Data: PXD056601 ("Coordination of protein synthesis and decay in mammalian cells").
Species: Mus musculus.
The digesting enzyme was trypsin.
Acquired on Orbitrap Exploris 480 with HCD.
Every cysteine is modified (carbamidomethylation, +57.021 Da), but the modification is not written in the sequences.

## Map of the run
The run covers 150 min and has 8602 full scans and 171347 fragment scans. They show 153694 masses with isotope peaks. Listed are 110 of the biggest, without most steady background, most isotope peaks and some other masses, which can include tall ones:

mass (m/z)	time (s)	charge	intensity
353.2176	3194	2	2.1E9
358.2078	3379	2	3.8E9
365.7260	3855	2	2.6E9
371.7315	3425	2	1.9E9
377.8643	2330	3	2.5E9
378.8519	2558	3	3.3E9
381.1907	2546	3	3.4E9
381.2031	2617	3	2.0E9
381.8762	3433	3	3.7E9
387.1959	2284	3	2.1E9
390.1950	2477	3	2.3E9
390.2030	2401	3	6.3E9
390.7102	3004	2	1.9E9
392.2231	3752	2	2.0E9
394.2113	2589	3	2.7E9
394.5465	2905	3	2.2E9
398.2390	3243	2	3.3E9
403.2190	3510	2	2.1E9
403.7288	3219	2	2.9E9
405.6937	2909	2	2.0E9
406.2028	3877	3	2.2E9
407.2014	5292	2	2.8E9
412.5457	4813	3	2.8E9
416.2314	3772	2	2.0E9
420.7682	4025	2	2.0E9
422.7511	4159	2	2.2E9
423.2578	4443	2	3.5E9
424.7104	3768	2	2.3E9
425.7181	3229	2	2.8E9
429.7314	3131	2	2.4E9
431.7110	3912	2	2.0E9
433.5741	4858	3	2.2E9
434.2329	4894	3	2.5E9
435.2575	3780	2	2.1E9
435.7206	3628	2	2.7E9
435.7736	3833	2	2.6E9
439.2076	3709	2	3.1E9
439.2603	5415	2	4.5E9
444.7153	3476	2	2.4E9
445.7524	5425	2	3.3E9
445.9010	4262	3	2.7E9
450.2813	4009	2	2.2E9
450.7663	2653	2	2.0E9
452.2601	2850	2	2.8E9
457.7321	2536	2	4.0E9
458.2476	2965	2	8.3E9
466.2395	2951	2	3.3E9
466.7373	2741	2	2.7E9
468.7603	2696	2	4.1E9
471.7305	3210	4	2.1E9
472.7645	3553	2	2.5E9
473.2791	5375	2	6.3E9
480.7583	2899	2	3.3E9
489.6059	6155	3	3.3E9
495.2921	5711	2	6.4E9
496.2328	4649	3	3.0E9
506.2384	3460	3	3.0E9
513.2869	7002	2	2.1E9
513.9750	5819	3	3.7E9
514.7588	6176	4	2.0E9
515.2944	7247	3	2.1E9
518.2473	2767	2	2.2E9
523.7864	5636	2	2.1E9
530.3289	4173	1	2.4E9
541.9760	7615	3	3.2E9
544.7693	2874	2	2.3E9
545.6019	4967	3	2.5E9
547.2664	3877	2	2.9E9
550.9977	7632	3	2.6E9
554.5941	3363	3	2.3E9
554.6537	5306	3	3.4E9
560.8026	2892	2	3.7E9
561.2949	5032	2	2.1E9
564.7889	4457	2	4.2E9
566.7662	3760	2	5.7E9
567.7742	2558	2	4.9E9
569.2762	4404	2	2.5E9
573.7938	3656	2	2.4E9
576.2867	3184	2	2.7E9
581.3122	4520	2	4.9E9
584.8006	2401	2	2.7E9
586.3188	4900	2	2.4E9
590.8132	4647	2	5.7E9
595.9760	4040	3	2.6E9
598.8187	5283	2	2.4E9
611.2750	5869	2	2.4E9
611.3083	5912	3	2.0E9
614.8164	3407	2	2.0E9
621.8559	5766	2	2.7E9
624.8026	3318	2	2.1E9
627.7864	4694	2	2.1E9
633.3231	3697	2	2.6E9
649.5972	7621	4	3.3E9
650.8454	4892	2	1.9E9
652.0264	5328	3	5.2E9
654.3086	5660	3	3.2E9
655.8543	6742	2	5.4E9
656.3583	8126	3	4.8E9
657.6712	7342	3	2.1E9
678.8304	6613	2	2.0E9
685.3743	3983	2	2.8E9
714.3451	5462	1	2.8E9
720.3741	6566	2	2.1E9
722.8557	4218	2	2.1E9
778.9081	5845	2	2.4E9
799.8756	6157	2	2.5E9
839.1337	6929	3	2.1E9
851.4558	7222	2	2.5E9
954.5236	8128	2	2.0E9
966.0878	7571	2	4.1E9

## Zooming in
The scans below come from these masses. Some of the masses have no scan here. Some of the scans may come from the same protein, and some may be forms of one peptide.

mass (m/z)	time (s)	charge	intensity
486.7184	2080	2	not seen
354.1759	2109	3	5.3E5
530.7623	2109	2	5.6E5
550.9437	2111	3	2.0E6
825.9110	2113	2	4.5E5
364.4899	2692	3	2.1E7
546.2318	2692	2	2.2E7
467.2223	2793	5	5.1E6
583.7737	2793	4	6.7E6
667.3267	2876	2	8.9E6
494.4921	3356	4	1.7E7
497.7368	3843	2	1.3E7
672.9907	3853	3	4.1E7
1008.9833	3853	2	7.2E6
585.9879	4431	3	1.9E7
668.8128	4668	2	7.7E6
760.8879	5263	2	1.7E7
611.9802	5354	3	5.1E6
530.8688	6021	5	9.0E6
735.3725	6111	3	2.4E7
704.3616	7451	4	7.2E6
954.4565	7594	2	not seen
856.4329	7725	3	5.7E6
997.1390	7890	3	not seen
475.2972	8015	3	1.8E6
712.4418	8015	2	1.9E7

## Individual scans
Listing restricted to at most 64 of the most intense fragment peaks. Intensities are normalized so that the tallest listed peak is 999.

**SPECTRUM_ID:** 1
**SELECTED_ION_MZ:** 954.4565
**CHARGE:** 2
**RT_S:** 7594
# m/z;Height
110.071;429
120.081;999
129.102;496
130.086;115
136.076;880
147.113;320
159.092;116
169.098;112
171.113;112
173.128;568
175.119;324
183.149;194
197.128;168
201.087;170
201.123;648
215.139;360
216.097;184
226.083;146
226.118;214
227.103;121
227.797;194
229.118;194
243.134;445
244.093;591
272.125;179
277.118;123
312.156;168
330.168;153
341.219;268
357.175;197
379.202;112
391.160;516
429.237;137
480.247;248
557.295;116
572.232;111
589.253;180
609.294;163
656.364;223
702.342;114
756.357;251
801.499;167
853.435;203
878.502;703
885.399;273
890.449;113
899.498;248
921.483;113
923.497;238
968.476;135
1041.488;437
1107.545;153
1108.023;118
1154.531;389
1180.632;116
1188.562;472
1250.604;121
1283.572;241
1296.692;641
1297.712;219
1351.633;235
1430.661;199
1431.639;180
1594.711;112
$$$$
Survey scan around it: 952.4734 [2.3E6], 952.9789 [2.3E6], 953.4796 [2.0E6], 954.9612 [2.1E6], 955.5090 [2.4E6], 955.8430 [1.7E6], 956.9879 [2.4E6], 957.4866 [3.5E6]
Peptide call: SLIDQYFGVEFETTMK (confidence 0.99)
From: Ubiquitin carboxyl-terminal hydrolase 14 (Usp14, Q9JMA1)
Peak annotations: [(120.081, "imm. F"), (129.102, "y1-H2O"), (130.086, "y1-NH3"), (136.076, "imm. Y"), (147.113, "y1"), (173.128, "a2"), (201.123, "b2"), (357.175, "internal-IDQ"), (379.202, "y3"), (429.237, "b4"), (480.247, "y4"), (557.295, "b5"), (609.294, "y5"), (702.342, "b6-H2O"), (756.357, "y6"), (885.399, "y7"), (1041.488, "y9"), (1188.562, "y10"), (1351.633, "y11"), (1594.711, "y13")]

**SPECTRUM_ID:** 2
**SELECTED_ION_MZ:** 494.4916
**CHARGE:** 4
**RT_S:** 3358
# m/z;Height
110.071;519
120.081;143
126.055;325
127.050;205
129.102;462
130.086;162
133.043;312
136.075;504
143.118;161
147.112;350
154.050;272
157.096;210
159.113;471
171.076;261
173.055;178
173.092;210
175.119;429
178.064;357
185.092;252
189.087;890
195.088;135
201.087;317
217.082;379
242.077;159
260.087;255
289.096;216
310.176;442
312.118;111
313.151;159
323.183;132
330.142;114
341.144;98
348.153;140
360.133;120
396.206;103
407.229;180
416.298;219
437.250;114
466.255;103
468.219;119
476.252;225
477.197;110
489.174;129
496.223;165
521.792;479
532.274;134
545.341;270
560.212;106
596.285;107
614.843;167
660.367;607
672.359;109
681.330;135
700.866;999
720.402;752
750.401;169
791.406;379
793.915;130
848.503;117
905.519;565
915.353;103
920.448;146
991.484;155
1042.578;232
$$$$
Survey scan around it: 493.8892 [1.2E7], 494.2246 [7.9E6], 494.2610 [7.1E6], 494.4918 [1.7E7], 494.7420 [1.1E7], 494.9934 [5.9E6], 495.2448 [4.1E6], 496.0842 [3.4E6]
Peptide call: SEGDSVGDSVHGKPSVVYR (confidence 0.99)
From: Protein RER1 (Rer1, Q9CQU3)
Peak annotations: [(110.071, "imm. H"), (136.075, "imm. Y"), (175.119, "y1"), (189.087, "a2"), (217.082, "b2"), (242.077, "internal-GDS-H2O"), (260.087, "internal-GDS"), (323.183, "internal-HGK"), (437.250, "y3"), (521.792, "y9²⁺"), (614.843, "y11²⁺"), (672.359, "y12²⁺"), (700.866, "y13²⁺"), (720.402, "y6"), (750.401, "y14²⁺"), (793.915, "y15²⁺"), (848.503, "y7"), (905.519, "y8"), (1042.578, "y9")]
Probably mixed in: CQAEAEMDEIRK (3+), giving y1 147.112, b2 289.096, b3 360.133, y3 416.298, b4 489.174, y4 545.341, b5 560.212, y5 660.367, y6 791.406, y7 920.448, y8 991.484

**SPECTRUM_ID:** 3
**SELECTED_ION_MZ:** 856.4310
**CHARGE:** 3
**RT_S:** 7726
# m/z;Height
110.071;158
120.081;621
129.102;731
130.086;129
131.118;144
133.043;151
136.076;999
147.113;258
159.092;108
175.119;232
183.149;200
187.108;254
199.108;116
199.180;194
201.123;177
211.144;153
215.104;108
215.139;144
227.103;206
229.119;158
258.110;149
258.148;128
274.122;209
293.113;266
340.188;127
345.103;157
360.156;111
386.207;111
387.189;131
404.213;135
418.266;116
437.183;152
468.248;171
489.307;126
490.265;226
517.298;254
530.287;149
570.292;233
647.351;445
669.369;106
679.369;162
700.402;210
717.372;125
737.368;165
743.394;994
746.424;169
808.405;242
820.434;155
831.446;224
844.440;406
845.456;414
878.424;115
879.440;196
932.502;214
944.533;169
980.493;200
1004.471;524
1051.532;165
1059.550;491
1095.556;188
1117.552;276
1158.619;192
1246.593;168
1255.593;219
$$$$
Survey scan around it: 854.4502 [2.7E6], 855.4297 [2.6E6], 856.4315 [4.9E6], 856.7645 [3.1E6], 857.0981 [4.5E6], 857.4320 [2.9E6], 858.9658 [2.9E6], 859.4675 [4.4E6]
Peptide call: DVKFPLMLDVYELCTPELQEK (confidence 0.99)
From: Ubiquitin carboxyl-terminal hydrolase 14 (Usp14, Q9JMA1)
Peak annotations: [(120.081, "imm. F"), (129.102, "y1-H2O"), (130.086, "y1-NH3"), (133.043, "imm. C(cam)"), (136.076, "imm. Y"), (147.113, "y1"), (183.149, "internal-PL-CO"), (187.108, "a2"), (199.108, "internal-TP"), (201.123, "internal-LD-CO"), (211.144, "internal-PL"), (215.104, "b2"), (227.103, "internal-PE"), (229.119, "internal-LD"), (258.110, "internal-QE"), (258.148, "y2-H2O"), (274.122, "internal-LC"), (293.113, "internal-YE"), (340.188, "internal-PEL"), (360.156, "internal-MLD"), (386.207, "y3-H2O"), (387.189, "y3-NH3"), (404.213, "y3"), (468.248, "internal-PELQ"), (490.265, "b4"), (517.298, "y4"), (530.287, "b9²⁺"), (570.292, "b5-NH3"), (700.402, "b6"), (743.394, "y6"), (831.446, "b7"), (844.440, "y7"), (944.533, "b8"), (1004.471, "y8"), (1059.550, "b9"), (1117.552, "y9"), (1158.619, "b10"), (1246.593, "y10")]

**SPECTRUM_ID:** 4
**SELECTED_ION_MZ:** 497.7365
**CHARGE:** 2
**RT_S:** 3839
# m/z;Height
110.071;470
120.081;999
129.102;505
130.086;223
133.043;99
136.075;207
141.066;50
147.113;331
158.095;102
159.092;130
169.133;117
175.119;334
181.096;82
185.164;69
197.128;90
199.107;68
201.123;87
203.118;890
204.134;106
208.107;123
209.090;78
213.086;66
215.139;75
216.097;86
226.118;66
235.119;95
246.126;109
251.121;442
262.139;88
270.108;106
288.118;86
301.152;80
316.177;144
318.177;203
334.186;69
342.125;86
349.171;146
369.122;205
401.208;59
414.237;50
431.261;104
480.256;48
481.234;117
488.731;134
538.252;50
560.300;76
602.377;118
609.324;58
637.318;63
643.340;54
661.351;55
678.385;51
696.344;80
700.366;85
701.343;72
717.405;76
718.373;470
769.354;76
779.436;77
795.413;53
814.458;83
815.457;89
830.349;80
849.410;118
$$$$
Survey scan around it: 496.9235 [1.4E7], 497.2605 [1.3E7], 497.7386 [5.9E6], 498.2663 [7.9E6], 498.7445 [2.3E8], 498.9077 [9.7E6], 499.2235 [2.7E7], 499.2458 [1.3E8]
Peptide call: QPCIFSDK (confidence 0.99)
From: AP-3 complex subunit beta-1 (Ap3b1, Q9Z1T1)
Peak annotations: [(120.081, "imm. F"), (129.102, "y1-H2O"), (130.086, "y1-NH3"), (133.043, "imm. C(cam)"), (147.113, "y1"), (208.107, "b2-H2O"), (209.090, "b2-NH3"), (226.118, "b2"), (262.139, "y2"), (349.171, "y3"), (369.122, "b3-NH3"), (488.731, "precursor-H2O²⁺"), (609.324, "y5"), (769.354, "y6"), (830.349, "b7-H2O")]

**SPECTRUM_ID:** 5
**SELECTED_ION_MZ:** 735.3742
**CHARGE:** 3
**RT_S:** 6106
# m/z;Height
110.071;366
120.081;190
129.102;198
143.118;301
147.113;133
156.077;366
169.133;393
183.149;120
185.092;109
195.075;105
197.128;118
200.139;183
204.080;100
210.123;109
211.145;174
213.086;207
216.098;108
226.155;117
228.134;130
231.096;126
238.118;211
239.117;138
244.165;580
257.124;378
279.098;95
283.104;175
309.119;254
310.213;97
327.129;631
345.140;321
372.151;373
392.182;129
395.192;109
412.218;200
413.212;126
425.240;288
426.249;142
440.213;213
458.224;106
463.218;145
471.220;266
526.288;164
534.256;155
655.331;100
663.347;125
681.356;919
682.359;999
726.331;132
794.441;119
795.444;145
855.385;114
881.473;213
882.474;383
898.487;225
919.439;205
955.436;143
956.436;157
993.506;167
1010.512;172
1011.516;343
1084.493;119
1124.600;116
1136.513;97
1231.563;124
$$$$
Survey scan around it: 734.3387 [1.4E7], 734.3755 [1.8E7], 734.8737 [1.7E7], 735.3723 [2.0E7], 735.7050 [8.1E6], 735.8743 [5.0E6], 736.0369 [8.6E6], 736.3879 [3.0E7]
Peptide call: GLPVGMQMHAFHPIDSLEPK (confidence 0.60); something else (confidence 0.40)
From: AP-3 complex subunit beta-1 (Ap3b1, Q9Z1T1), if the peptide is right
Peak annotations: [(110.071, "imm. H"), (120.081, "imm. F"), (129.102, "y1-H2O"), (143.118, "a2"), (147.113, "y1"), (226.155, "y2-H2O"), (244.165, "y2"), (881.473, "y8-NH3"), (898.487, "y8"), (919.439, "y16²⁺")]

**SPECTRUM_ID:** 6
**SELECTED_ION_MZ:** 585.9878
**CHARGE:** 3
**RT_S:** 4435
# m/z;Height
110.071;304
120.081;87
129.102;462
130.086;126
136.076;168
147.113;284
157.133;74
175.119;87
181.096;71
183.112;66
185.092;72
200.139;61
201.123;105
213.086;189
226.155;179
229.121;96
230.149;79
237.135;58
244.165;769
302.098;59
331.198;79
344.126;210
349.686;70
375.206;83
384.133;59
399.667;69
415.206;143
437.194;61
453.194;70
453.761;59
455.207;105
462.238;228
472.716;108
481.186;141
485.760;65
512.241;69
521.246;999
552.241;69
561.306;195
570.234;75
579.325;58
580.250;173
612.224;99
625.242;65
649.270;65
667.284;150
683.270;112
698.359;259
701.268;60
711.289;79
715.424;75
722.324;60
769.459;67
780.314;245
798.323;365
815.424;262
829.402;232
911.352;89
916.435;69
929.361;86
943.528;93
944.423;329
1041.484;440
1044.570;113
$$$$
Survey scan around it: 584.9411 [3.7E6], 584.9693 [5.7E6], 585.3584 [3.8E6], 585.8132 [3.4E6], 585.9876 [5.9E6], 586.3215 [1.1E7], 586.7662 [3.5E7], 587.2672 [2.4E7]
Peptide call: LDGELAITKPNVSSPSK (confidence 0.85); something else (confidence 0.15)
From: EH domain-binding protein 1 (Ehbp1, Q69ZW3)
Peak annotations: [(129.102, "y1-H2O"), (130.086, "y1-NH3"), (147.113, "y1"), (201.123, "a2"), (229.121, "b2"), (331.198, "y3"), (579.325, "y11²⁺"), (815.424, "y8"), (943.528, "y9"), (1044.570, "y10")]
Probably mixed in: MPDMHVSMPK (2+), giving y2 244.165, b3 344.126, y3 375.206, y4 462.238, y5 561.306, b5 612.224, b7 798.323, y7 829.402, y9 1041.484

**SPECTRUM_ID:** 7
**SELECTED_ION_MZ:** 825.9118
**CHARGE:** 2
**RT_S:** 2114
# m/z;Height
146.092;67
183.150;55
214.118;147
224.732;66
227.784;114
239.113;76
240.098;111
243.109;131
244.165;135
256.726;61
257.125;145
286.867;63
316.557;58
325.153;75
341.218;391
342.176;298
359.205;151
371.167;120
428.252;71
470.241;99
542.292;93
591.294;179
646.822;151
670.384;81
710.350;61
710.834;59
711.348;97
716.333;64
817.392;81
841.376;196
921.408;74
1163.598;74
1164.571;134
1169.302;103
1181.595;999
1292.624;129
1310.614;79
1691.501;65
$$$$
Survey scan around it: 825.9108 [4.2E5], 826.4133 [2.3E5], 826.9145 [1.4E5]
Peptide call: VNQQPNANDKNSPPK (confidence 0.99)
From: Ubiquitin carboxyl-terminal hydrolase 14 (Usp14, Q9JMA1)
Peak annotations: [(214.118, "b2"), (243.109, "internal-NQ"), (244.165, "y2"), (257.125, "internal-QQ"), (325.153, "b3-NH3"), (341.218, "y3"), (342.176, "b3"), (371.167, "internal-NQQ"), (428.252, "y4"), (470.241, "b4"), (542.292, "y5"), (591.294, "y11²⁺"), (646.822, "y12-NH3²⁺"), (670.384, "y6"), (710.350, "y13-H2O²⁺"), (710.834, "y13-NH3²⁺"), (817.392, "precursor-NH3²⁺"), (1163.598, "y11-H2O"), (1164.571, "y11-NH3"), (1181.595, "y11"), (1292.624, "y12-NH3"), (1310.614, "b12")]

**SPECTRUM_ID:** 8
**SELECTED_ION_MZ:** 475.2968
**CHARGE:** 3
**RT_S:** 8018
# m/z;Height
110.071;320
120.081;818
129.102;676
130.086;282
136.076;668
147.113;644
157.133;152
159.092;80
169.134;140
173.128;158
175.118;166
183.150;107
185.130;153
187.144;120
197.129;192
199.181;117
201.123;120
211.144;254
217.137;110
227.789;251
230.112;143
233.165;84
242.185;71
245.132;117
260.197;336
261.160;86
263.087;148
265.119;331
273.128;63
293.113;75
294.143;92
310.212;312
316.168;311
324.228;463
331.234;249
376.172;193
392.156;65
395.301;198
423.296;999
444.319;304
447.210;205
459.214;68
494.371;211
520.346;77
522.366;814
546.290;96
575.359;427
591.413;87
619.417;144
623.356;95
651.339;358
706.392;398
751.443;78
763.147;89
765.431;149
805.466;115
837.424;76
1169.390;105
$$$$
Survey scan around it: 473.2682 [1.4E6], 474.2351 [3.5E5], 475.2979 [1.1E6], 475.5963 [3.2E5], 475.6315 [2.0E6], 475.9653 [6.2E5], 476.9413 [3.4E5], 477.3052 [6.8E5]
Peptide call: VPIIVPVMMLAIK (confidence 0.99)
From: AP-3 complex subunit beta-1 (Ap3b1, Q9Z1T1)
Peak annotations: [(129.102, "y1-H2O"), (130.086, "y1-NH3"), (147.113, "y1"), (169.134, "a2"), (197.129, "b2"), (242.185, "y2-H2O"), (260.197, "y2"), (310.212, "b3"), (316.168, "internal-MLA"), (324.228, "internal-PII"), (331.234, "y3"), (376.172, "internal-MML"), (395.301, "a4"), (423.296, "b4"), (444.319, "y4"), (447.210, "internal-MMLA"), (494.371, "a5"), (520.346, "internal-PIIVP"), (522.366, "b5"), (575.359, "y5"), (619.417, "b6"), (706.392, "y6"), (805.466, "y7")]

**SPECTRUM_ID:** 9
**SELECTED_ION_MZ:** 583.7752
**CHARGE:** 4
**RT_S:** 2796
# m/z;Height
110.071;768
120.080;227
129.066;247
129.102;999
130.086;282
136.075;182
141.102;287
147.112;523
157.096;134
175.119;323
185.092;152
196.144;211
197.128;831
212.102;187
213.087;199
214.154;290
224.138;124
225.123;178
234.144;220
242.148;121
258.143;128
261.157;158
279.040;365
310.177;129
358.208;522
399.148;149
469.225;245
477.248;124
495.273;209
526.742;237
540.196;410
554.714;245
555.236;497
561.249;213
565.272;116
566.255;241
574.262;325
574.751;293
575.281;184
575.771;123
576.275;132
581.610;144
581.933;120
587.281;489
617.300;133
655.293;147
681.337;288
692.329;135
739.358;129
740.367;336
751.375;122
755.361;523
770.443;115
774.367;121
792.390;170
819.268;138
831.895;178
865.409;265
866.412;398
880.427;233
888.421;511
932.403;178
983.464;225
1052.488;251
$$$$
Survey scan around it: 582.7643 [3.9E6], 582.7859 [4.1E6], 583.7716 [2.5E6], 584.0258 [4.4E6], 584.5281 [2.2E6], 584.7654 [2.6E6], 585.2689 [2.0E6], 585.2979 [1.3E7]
Peptide call: QIESDPDADKSTLNHADHPNK (confidence 0.99)
From: EH domain-binding protein 1 (Ehbp1, Q69ZW3)
Peak annotations: [(110.071, "imm. H"), (129.102, "y1-H2O"), (130.086, "y1-NH3"), (147.112, "y1"), (214.154, "a2"), (224.138, "b2-H2O"), (225.123, "b2-NH3"), (242.148, "b2"), (261.157, "y2"), (358.208, "y3"), (399.148, "internal-DPDA"), (495.273, "y4"), (555.236, "b5-H2O"), (565.272, "y10-NH3²⁺"), (587.281, "y16³⁺"), (617.300, "y11²⁺"), (681.337, "y6"), (692.329, "b13-NH3²⁺"), (774.367, "y14²⁺"), (831.895, "y15²⁺"), (880.427, "y16²⁺")]

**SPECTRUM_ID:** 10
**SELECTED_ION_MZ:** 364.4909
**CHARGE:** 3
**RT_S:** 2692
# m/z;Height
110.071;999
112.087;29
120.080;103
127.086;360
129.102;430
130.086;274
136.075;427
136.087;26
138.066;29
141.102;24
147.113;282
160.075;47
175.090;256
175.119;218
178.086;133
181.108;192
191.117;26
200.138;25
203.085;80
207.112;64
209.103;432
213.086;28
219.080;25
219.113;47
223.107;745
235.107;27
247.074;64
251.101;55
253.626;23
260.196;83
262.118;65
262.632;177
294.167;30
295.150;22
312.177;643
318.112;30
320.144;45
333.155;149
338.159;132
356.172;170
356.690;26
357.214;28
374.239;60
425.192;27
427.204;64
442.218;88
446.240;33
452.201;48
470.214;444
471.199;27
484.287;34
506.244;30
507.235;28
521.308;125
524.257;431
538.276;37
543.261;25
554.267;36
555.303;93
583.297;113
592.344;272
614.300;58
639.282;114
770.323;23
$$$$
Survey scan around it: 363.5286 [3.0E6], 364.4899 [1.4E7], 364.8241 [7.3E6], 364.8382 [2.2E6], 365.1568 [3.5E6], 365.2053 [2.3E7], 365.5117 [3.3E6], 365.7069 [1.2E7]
Peptide call: SYAMDPDHR (confidence 0.99)
From: AP-3 complex subunit beta-1 (Ap3b1, Q9Z1T1)
Peak annotations: [(110.071, "imm. H"), (112.087, "imm. R-NH3"), (136.075, "imm. Y"), (175.090, "internal-AM-CO"), (175.119, "y1"), (203.085, "internal-AM"), (207.112, "internal-YA-CO"), (213.086, "internal-DP"), (219.080, "internal-MD-CO"), (223.107, "a2"), (235.107, "internal-YA"), (247.074, "internal-MD"), (251.101, "b2"), (253.626, "y4-H2O²⁺"), (262.632, "y4²⁺"), (294.167, "y2-H2O"), (295.150, "y2-NH3"), (312.177, "y2"), (318.112, "internal-AMD"), (320.144, "y5²⁺"), (427.204, "y3"), (506.244, "y4-H2O"), (507.235, "y4-NH3"), (524.257, "y4"), (639.282, "y5"), (770.323, "y6")]

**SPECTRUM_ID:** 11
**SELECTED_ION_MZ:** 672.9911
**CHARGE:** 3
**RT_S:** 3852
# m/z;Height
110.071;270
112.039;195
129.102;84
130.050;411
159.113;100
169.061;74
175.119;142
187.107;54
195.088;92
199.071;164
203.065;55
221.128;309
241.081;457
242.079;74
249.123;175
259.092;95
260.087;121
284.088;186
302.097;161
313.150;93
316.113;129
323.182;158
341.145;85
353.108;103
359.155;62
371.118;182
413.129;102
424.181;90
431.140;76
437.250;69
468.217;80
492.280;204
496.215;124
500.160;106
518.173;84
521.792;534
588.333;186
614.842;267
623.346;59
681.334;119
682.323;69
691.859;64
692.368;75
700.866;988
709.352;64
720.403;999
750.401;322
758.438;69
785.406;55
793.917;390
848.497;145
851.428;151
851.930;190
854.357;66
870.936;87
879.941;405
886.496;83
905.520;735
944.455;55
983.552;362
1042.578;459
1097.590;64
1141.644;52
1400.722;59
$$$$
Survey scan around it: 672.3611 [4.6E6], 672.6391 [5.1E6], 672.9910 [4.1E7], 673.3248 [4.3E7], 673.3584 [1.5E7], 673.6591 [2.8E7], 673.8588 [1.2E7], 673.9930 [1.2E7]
Against scan 2, the neutral mass is about 42.01 Da heavier. Shared peaks include scan 2's y7, y8, y9, y9²⁺, y11²⁺, y13²⁺, y14²⁺ and y15²⁺. Moved by the same mass: scan 2's b2 to 259.092.
Peptide call: [Acetyl]-SEGDSVGDSVHGKPSVVYR (confidence 0.99)
From: Protein RER1 (Rer1, Q9CQU3)
Peak annotations: [(110.071, "imm. H"), (130.050, "b1"), (159.113, "internal-SV-CO"), (175.119, "y1"), (187.107, "internal-SV"), (195.088, "internal-HG"), (203.065, "internal-DS"), (241.081, "b2-H2O"), (259.092, "b2"), (260.087, "internal-GDS"), (284.088, "internal-EGD-H2O"), (302.097, "internal-EGD"), (316.113, "b3"), (323.182, "internal-HGK"), (359.155, "internal-GDSV"), (413.129, "b4-H2O"), (431.140, "b4"), (437.250, "y3"), (500.160, "b5-H2O"), (518.173, "b5"), (521.792, "y9²⁺"), (614.842, "y11²⁺"), (623.346, "y5"), (691.859, "y13-H2O²⁺"), (700.866, "y13²⁺"), (720.403, "y6"), (750.401, "y14²⁺"), (785.406, "y15-NH3²⁺"), (793.917, "y15²⁺"), (848.497, "y7"), (851.428, "y16²⁺"), (851.930, "y16²⁺ 13C"), (870.936, "y17-H2O²⁺"), (879.941, "y17²⁺"), (905.520, "y8"), (944.455, "y18²⁺"), (1042.578, "y9"), (1141.644, "y10"), (1400.722, "y13")]

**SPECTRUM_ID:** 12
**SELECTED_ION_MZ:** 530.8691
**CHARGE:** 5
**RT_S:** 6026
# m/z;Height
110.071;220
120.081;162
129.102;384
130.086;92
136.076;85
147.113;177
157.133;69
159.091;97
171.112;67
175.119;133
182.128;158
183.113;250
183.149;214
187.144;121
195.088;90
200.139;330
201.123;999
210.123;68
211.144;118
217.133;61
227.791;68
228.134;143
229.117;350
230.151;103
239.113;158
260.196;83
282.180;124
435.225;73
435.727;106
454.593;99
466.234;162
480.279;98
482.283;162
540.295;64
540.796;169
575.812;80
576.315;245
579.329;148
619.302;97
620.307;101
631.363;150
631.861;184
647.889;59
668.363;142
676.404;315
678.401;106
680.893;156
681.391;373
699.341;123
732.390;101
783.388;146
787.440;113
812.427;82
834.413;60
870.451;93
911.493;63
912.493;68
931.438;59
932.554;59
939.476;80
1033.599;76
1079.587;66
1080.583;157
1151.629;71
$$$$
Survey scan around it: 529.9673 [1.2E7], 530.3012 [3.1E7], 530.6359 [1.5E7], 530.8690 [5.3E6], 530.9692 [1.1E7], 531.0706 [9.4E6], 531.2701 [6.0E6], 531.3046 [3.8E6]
Peptide call: IGNGGVEEIKGHPFFEGVDWGHIR (confidence 0.90)
From: Serine/threonine-protein kinase 38-like (Stk38l, Q7TSE6)
Peak annotations: [(110.071, "imm. H"), (120.081, "imm. F"), (159.091, "imm. W"), (171.112, "b2"), (175.119, "y1"), (482.283, "y4"), (668.363, "y5"), (783.388, "y6"), (939.476, "y8")]

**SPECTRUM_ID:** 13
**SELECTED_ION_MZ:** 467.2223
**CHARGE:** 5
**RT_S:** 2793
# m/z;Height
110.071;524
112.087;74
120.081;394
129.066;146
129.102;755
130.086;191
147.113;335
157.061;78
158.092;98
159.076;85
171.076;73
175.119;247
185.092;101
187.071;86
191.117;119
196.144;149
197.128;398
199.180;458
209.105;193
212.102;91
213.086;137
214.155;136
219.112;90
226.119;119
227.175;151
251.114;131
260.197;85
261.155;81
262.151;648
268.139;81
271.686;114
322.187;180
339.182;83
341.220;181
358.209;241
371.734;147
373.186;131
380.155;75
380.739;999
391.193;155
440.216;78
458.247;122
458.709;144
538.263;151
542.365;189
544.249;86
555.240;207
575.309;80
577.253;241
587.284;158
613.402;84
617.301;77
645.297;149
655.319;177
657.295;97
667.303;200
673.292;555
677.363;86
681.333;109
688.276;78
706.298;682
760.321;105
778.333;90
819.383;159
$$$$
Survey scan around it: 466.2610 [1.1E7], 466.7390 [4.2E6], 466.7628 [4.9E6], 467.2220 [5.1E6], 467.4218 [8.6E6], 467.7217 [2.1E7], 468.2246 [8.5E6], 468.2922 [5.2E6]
The same neutral mass as scan 9, in a different charge state and at about the same time. The peaks in common include scan 9's y1, y2, y3, y6, y11²⁺ and y16³⁺.
Peptide call: QIESDPDADKSTLNHADHPNK (confidence 0.90)
From: EH domain-binding protein 1 (Ehbp1, Q69ZW3)
Peak annotations: [(110.071, "imm. H"), (129.102, "y1-H2O"), (130.086, "y1-NH3"), (147.113, "y1"), (214.155, "a2"), (261.155, "y2"), (358.209, "y3"), (440.216, "b4-H2O"), (555.240, "b5-H2O"), (587.284, "y16³⁺"), (617.301, "y11²⁺"), (681.333, "y6")]

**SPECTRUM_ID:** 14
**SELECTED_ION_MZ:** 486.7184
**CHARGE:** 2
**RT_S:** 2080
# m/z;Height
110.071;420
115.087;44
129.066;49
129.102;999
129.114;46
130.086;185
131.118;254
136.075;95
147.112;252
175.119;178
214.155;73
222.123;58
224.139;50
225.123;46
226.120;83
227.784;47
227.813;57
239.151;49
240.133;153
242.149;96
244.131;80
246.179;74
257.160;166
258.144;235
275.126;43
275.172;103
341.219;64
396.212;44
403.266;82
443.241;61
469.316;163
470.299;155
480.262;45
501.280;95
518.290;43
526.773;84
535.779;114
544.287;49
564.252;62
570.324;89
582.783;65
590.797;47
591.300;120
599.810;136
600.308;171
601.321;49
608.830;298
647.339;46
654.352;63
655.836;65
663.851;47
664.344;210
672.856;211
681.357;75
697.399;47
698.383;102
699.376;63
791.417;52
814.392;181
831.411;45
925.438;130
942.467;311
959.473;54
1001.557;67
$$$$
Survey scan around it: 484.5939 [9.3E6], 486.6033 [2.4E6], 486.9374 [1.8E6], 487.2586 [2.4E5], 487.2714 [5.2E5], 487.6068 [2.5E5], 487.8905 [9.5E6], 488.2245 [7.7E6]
Peptide call: unassigned

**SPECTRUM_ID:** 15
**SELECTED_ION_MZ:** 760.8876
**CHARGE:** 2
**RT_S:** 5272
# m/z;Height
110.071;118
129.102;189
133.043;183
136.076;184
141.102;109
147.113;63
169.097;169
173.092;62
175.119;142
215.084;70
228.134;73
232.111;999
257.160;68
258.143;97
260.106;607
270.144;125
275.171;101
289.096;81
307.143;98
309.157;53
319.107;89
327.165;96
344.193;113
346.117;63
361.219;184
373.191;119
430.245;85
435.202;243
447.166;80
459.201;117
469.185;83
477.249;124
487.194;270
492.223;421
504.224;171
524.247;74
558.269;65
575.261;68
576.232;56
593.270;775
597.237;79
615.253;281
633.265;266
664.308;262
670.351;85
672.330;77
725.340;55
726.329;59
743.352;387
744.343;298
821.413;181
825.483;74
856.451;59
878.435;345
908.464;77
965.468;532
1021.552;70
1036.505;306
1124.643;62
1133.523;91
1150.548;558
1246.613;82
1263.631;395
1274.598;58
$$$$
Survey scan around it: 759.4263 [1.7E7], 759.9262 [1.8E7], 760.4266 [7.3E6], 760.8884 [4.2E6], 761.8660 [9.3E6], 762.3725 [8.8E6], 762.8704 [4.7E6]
Peptide call: no peptide assigned
A peptide near this m/z would explain some peaks: CVINASGPFTDSVR (2+), giving y1 175.119, b2 260.106, y3 361.219, b3 373.191, b5 558.269, y7 821.413, y8 878.435, y9 965.468, y10 1036.505, y11 1150.548, y12 1263.631

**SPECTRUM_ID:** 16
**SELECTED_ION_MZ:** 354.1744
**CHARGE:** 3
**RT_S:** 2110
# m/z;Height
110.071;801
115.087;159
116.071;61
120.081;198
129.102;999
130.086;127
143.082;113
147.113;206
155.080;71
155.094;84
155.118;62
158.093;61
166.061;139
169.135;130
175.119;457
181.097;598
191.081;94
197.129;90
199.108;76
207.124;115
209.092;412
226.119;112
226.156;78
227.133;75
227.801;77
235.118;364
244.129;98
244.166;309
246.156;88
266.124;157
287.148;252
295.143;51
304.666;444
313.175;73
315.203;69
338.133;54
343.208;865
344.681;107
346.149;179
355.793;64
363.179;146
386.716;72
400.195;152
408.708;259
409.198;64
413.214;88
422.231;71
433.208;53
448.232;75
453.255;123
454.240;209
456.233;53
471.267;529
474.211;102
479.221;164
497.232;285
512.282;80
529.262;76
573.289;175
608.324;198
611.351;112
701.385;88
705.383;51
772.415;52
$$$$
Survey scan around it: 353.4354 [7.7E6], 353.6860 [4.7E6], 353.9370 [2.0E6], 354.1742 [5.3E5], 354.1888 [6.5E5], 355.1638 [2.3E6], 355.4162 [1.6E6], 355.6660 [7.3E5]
Peptide call: EPEPHQPAR (confidence 0.90)
From: EH domain-binding protein 1 (Ehbp1, Q69ZW3)
Peak annotations: [(110.071, "imm. H"), (158.093, "y1-NH3"), (175.119, "y1"), (199.108, "a2"), (209.092, "b2-H2O"), (246.156, "y2"), (304.666, "y5²⁺"), (338.133, "b3-H2O"), (343.208, "y3"), (344.681, "y6-NH3²⁺"), (363.179, "internal-PHQ"), (408.708, "y7-H2O²⁺"), (409.198, "y7-NH3²⁺"), (453.255, "y4-H2O"), (454.240, "y4-NH3"), (471.267, "y4"), (608.324, "y5"), (705.383, "y6")]

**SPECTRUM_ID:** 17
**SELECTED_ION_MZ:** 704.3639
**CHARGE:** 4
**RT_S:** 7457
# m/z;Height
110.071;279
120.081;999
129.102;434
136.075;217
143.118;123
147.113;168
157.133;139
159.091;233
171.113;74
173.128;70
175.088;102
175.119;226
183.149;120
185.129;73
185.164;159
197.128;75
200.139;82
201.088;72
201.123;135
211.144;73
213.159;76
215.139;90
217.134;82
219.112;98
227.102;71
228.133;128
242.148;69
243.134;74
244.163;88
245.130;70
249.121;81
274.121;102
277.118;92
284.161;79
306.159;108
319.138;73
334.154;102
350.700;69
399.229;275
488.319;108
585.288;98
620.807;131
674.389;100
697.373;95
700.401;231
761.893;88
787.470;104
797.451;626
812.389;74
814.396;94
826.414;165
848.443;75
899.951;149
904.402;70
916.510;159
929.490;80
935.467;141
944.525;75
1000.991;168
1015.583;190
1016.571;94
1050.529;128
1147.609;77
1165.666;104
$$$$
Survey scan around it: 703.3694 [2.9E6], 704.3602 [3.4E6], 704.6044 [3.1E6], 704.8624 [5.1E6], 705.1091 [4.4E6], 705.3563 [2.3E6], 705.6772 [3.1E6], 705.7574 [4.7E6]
Peptide call: STLVAGSVVMAFEEVCPDRIDLIHR (confidence 0.90)
From: AP-3 complex subunit beta-1 (Ap3b1, Q9Z1T1)
Peak annotations: [(110.071, "imm. H"), (120.081, "imm. F"), (175.119, "y1"), (228.133, "internal-VAG"), (284.161, "b3-H2O"), (697.373, "y11²⁺"), (761.893, "y12²⁺"), (826.414, "y13²⁺"), (899.951, "y14²⁺"), (935.467, "y15²⁺"), (1000.991, "y16²⁺"), (1050.529, "y17²⁺")]

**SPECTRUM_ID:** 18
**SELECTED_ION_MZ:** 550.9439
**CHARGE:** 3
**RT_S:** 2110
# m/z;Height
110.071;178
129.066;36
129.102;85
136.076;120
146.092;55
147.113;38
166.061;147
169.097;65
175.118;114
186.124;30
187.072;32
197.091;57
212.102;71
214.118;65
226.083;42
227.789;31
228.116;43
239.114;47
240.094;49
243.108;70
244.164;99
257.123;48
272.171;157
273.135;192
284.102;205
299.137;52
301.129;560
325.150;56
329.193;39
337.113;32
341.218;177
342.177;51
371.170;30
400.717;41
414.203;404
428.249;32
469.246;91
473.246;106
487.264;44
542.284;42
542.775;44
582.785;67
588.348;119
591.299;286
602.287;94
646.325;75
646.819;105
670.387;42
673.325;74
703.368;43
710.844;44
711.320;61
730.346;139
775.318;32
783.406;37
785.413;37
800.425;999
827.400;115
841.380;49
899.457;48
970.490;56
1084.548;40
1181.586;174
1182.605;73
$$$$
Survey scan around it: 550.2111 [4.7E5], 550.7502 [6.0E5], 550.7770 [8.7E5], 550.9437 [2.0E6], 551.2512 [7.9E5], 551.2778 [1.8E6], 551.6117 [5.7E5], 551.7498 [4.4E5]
Same neutral mass as scan 7, at another charge and at about the same time. The peaks in common include that scan's b2, b3, y2, y3, y4, y6, y11 and y11²⁺.
Peptide call: VNQQPNANDKNSPPK (confidence 0.99)
From: Ubiquitin carboxyl-terminal hydrolase 14 (Usp14, Q9JMA1)
Peak annotations: [(129.102, "y1-H2O"), (147.113, "y1"), (186.124, "a2"), (197.091, "b2-NH3"), (214.118, "b2"), (244.164, "y2"), (299.137, "internal-NSP"), (325.150, "b3-NH3"), (341.218, "y3"), (342.177, "b3"), (371.170, "internal-NQQ"), (428.249, "y4"), (542.775, "y10²⁺"), (582.785, "y11-NH3²⁺"), (591.299, "y11²⁺"), (646.325, "y12-H2O²⁺"), (646.819, "y12-NH3²⁺"), (670.387, "y6"), (710.844, "y13-NH3²⁺"), (785.413, "y7"), (899.457, "y8"), (970.490, "y9"), (1181.586, "y11")]
Probably mixed in: EGSPGAEGSPGR (2+), giving y1 175.118, b2 187.072, y3 329.193, y5 473.246, y6 602.287, y7 673.325, y8 730.346, y9 827.400

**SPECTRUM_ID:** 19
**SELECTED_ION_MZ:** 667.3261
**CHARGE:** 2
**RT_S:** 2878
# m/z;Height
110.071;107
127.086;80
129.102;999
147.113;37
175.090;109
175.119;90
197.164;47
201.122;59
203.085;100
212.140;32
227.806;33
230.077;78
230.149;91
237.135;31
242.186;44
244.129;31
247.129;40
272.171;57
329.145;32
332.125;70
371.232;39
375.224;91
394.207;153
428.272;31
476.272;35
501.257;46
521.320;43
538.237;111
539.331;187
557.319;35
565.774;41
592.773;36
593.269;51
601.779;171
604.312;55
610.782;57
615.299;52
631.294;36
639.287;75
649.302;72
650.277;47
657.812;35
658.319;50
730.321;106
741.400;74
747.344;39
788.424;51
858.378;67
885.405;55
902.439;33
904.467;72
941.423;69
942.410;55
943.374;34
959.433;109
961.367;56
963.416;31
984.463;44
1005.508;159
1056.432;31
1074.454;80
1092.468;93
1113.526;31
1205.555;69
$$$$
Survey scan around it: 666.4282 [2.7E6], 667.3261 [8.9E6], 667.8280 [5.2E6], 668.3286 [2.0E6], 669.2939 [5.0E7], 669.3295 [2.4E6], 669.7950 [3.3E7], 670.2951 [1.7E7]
Peptide call: KLEEDDQTKDI (confidence 0.99)
From: YEATS domain-containing protein 4 (Yeats4, Q9CR11)
Peak annotations: [(242.186, "b2"), (247.129, "y2"), (371.232, "b3"), (375.224, "y3"), (476.272, "y4"), (592.773, "b10-H2O²⁺"), (593.269, "b10-NH3²⁺"), (601.779, "b10²⁺"), (615.299, "b5"), (658.319, "precursor-H2O²⁺"), (730.321, "b6"), (858.378, "b7"), (941.423, "b8-H2O"), (942.410, "b8-NH3"), (959.433, "b8"), (963.416, "y8"), (1074.454, "y9-H2O"), (1092.468, "y9"), (1205.555, "y10")]
Probably mixed in: AMEVDTEERPR (2+), giving y1 175.119, b2 203.085, y2 272.171, b3 332.125, y3 428.272, y4 557.319, y7 902.439

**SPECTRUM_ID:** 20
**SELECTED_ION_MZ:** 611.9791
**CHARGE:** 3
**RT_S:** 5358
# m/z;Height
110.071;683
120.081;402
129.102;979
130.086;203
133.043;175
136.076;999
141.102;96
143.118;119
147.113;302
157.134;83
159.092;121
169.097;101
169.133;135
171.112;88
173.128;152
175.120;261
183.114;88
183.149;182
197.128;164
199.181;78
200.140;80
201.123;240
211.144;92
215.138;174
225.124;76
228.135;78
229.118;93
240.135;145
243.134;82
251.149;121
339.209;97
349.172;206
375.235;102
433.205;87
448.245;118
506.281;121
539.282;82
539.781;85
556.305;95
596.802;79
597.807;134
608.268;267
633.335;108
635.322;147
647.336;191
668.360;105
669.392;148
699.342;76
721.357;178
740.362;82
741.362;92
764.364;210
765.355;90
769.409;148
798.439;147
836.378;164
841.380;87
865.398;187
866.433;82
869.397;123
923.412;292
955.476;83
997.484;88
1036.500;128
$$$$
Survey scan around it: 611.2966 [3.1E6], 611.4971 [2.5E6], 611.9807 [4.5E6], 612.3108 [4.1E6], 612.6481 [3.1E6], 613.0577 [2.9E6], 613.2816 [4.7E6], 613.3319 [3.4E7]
Peptide call: LKAENLELSDLCVSDK (confidence 0.99)
From: EH domain-binding protein 1 (Ehbp1, Q69ZW3)
Peak annotations: [(129.102, "y1-H2O"), (130.086, "y1-NH3"), (133.043, "imm. C(cam)"), (147.113, "y1"), (349.172, "y3"), (448.245, "y4"), (539.282, "b5-NH3"), (556.305, "b5"), (608.268, "y5"), (669.392, "b6"), (721.357, "y6"), (798.439, "b7"), (836.378, "y7"), (923.412, "y8"), (1036.500, "y9")]

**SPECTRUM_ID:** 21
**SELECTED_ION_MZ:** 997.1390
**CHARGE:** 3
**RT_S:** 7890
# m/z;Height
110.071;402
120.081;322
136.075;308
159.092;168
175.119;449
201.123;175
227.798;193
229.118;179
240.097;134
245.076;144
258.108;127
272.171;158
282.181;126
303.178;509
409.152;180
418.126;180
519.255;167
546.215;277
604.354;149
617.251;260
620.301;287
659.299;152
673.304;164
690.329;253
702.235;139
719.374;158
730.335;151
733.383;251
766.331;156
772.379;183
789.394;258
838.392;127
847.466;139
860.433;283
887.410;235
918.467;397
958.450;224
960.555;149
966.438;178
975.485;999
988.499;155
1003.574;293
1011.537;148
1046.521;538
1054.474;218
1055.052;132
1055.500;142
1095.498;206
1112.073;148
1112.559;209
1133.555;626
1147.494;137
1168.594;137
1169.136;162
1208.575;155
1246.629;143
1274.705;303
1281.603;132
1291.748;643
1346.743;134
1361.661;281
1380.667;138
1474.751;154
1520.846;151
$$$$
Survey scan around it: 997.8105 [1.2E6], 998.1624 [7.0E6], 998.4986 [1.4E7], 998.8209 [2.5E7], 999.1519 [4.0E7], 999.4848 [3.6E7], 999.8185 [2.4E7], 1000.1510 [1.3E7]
Peptide call: HTEIDNQWAILDVLDTAGQEEFSAMR (confidence 0.60); GGAGGGTHCSSPQGPRAAPGRPGSGGSGGGGRAR via the M+1 peak (confidence 0.15); something else (confidence 0.25)
More than one sequence is compatible with the scan.
From: Ras-related protein M-Ras (Mras, O08989), if the peptide is right
Peak annotations for the first candidate: [(110.071, "imm. H"), (120.081, "imm. F"), (159.092, "imm. W"), (175.119, "y1"), (1054.474, "y9"), (1095.498, "b9"), (1208.575, "b10")]

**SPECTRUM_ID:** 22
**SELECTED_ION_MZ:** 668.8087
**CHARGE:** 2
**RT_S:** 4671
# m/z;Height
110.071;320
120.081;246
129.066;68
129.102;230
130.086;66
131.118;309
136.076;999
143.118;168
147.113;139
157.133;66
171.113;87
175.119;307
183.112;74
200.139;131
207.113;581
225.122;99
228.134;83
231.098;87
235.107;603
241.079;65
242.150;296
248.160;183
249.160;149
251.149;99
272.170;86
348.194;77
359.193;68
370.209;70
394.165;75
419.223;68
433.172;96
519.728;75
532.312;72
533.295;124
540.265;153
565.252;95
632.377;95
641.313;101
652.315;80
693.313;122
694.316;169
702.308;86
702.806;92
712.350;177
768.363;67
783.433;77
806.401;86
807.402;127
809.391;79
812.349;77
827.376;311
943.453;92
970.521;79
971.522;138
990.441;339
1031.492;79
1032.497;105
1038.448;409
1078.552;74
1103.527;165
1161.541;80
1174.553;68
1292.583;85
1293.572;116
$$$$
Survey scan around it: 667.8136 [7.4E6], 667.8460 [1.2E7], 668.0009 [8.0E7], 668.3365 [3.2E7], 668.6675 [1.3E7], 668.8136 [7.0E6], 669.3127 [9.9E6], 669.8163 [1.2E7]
Peptide call: GLQPECCAVFR (confidence 0.90)
From: RAF proto-oncogene serine/threonine-protein kinase (Raf1, Q99N57)
Peak annotations: [(120.081, "imm. F"), (143.118, "a2"), (171.113, "b2"), (175.119, "y1"), (519.728, "y8²⁺"), (652.315, "y5"), (812.349, "y6"), (1038.448, "y8")]
Probably mixed in: YALYDATYETK (2+), giving y1 147.113, b2 235.107, y2 248.160, b3 348.194, y4 540.265, y5 641.313, y6 712.350, y7 827.376, y8 990.441, y9 1103.527, y10 1174.553

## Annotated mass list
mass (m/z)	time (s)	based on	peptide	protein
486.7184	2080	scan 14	unknown	-
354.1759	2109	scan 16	EPEPHQPAR	Ehbp1
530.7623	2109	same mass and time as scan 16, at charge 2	EPEPHQPAR	Ehbp1
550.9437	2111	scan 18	VNQQPNANDKNSPPK	Usp14
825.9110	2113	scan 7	VNQQPNANDKNSPPK	Usp14
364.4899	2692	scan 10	SYAMDPDHR	Ap3b1
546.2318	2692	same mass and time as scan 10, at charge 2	SYAMDPDHR	Ap3b1
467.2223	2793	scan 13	QIESDPDADKSTLNHADHPNK	Ehbp1
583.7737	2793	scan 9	QIESDPDADKSTLNHADHPNK	Ehbp1
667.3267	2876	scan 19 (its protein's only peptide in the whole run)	KLEEDDQTKDI	Yeats4 (rests on one peptide)
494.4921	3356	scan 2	SEGDSVGDSVHGKPSVVYR	Rer1
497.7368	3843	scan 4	QPCIFSDK	Ap3b1
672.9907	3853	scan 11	[Acetyl]-SEGDSVGDSVHGKPSVVYR	Rer1
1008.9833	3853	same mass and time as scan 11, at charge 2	[Acetyl]-SEGDSVGDSVHGKPSVVYR	Rer1
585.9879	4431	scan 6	LDGELAITKPNVSSPSK	Ehbp1
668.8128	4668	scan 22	GLQPECCAVFR	Raf1
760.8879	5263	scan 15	unknown	-
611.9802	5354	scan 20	LKAENLELSDLCVSDK	Ehbp1
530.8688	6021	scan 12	IGNGGVEEIKGHPFFEGVDWGHIR	Stk38l
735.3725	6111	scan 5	GLPVGMQMHAFHPIDSLEPK (uncertain)	Ap3b1, if the peptide is right
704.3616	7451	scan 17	STLVAGSVVMAFEEVCPDRIDLIHR	Ap3b1
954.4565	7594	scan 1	SLIDQYFGVEFETTMK	Usp14
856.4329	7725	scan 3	DVKFPLMLDVYELCTPELQEK	Usp14
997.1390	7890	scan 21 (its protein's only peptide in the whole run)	HTEIDNQWAILDVLDTAGQEEFSAMR (uncertain)	Mras, if the peptide is right (rests on one peptide)
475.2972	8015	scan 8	VPIIVPVMMLAIK	Ap3b1
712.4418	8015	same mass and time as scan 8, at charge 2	VPIIVPVMMLAIK	Ap3b1

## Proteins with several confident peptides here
- Scans 1, 3, 7 and 18: 3 peptides of Ubiquitin carboxyl-terminal hydrolase 14 (Usp14, Q9JMA1). These scans cover residues 241-256, 346-366 and 382-396 of its 493 residues.
- Scans 4, 8, 10 and 17: 4 peptides of AP-3 complex subunit beta-1 (Ap3b1, Q9Z1T1). These scans cover residues 144-156, 200-224, 291-299 and 902-909 of its 1105 residues. Scan 5 may belong here too.
- Scans 6, 9, 13, 16 and 20: 4 peptides of EH domain-binding protein 1 (Ehbp1, Q69ZW3). These scans cover residues 604-612, 699-714, 752-768 and 787-807 of its 1231 residues.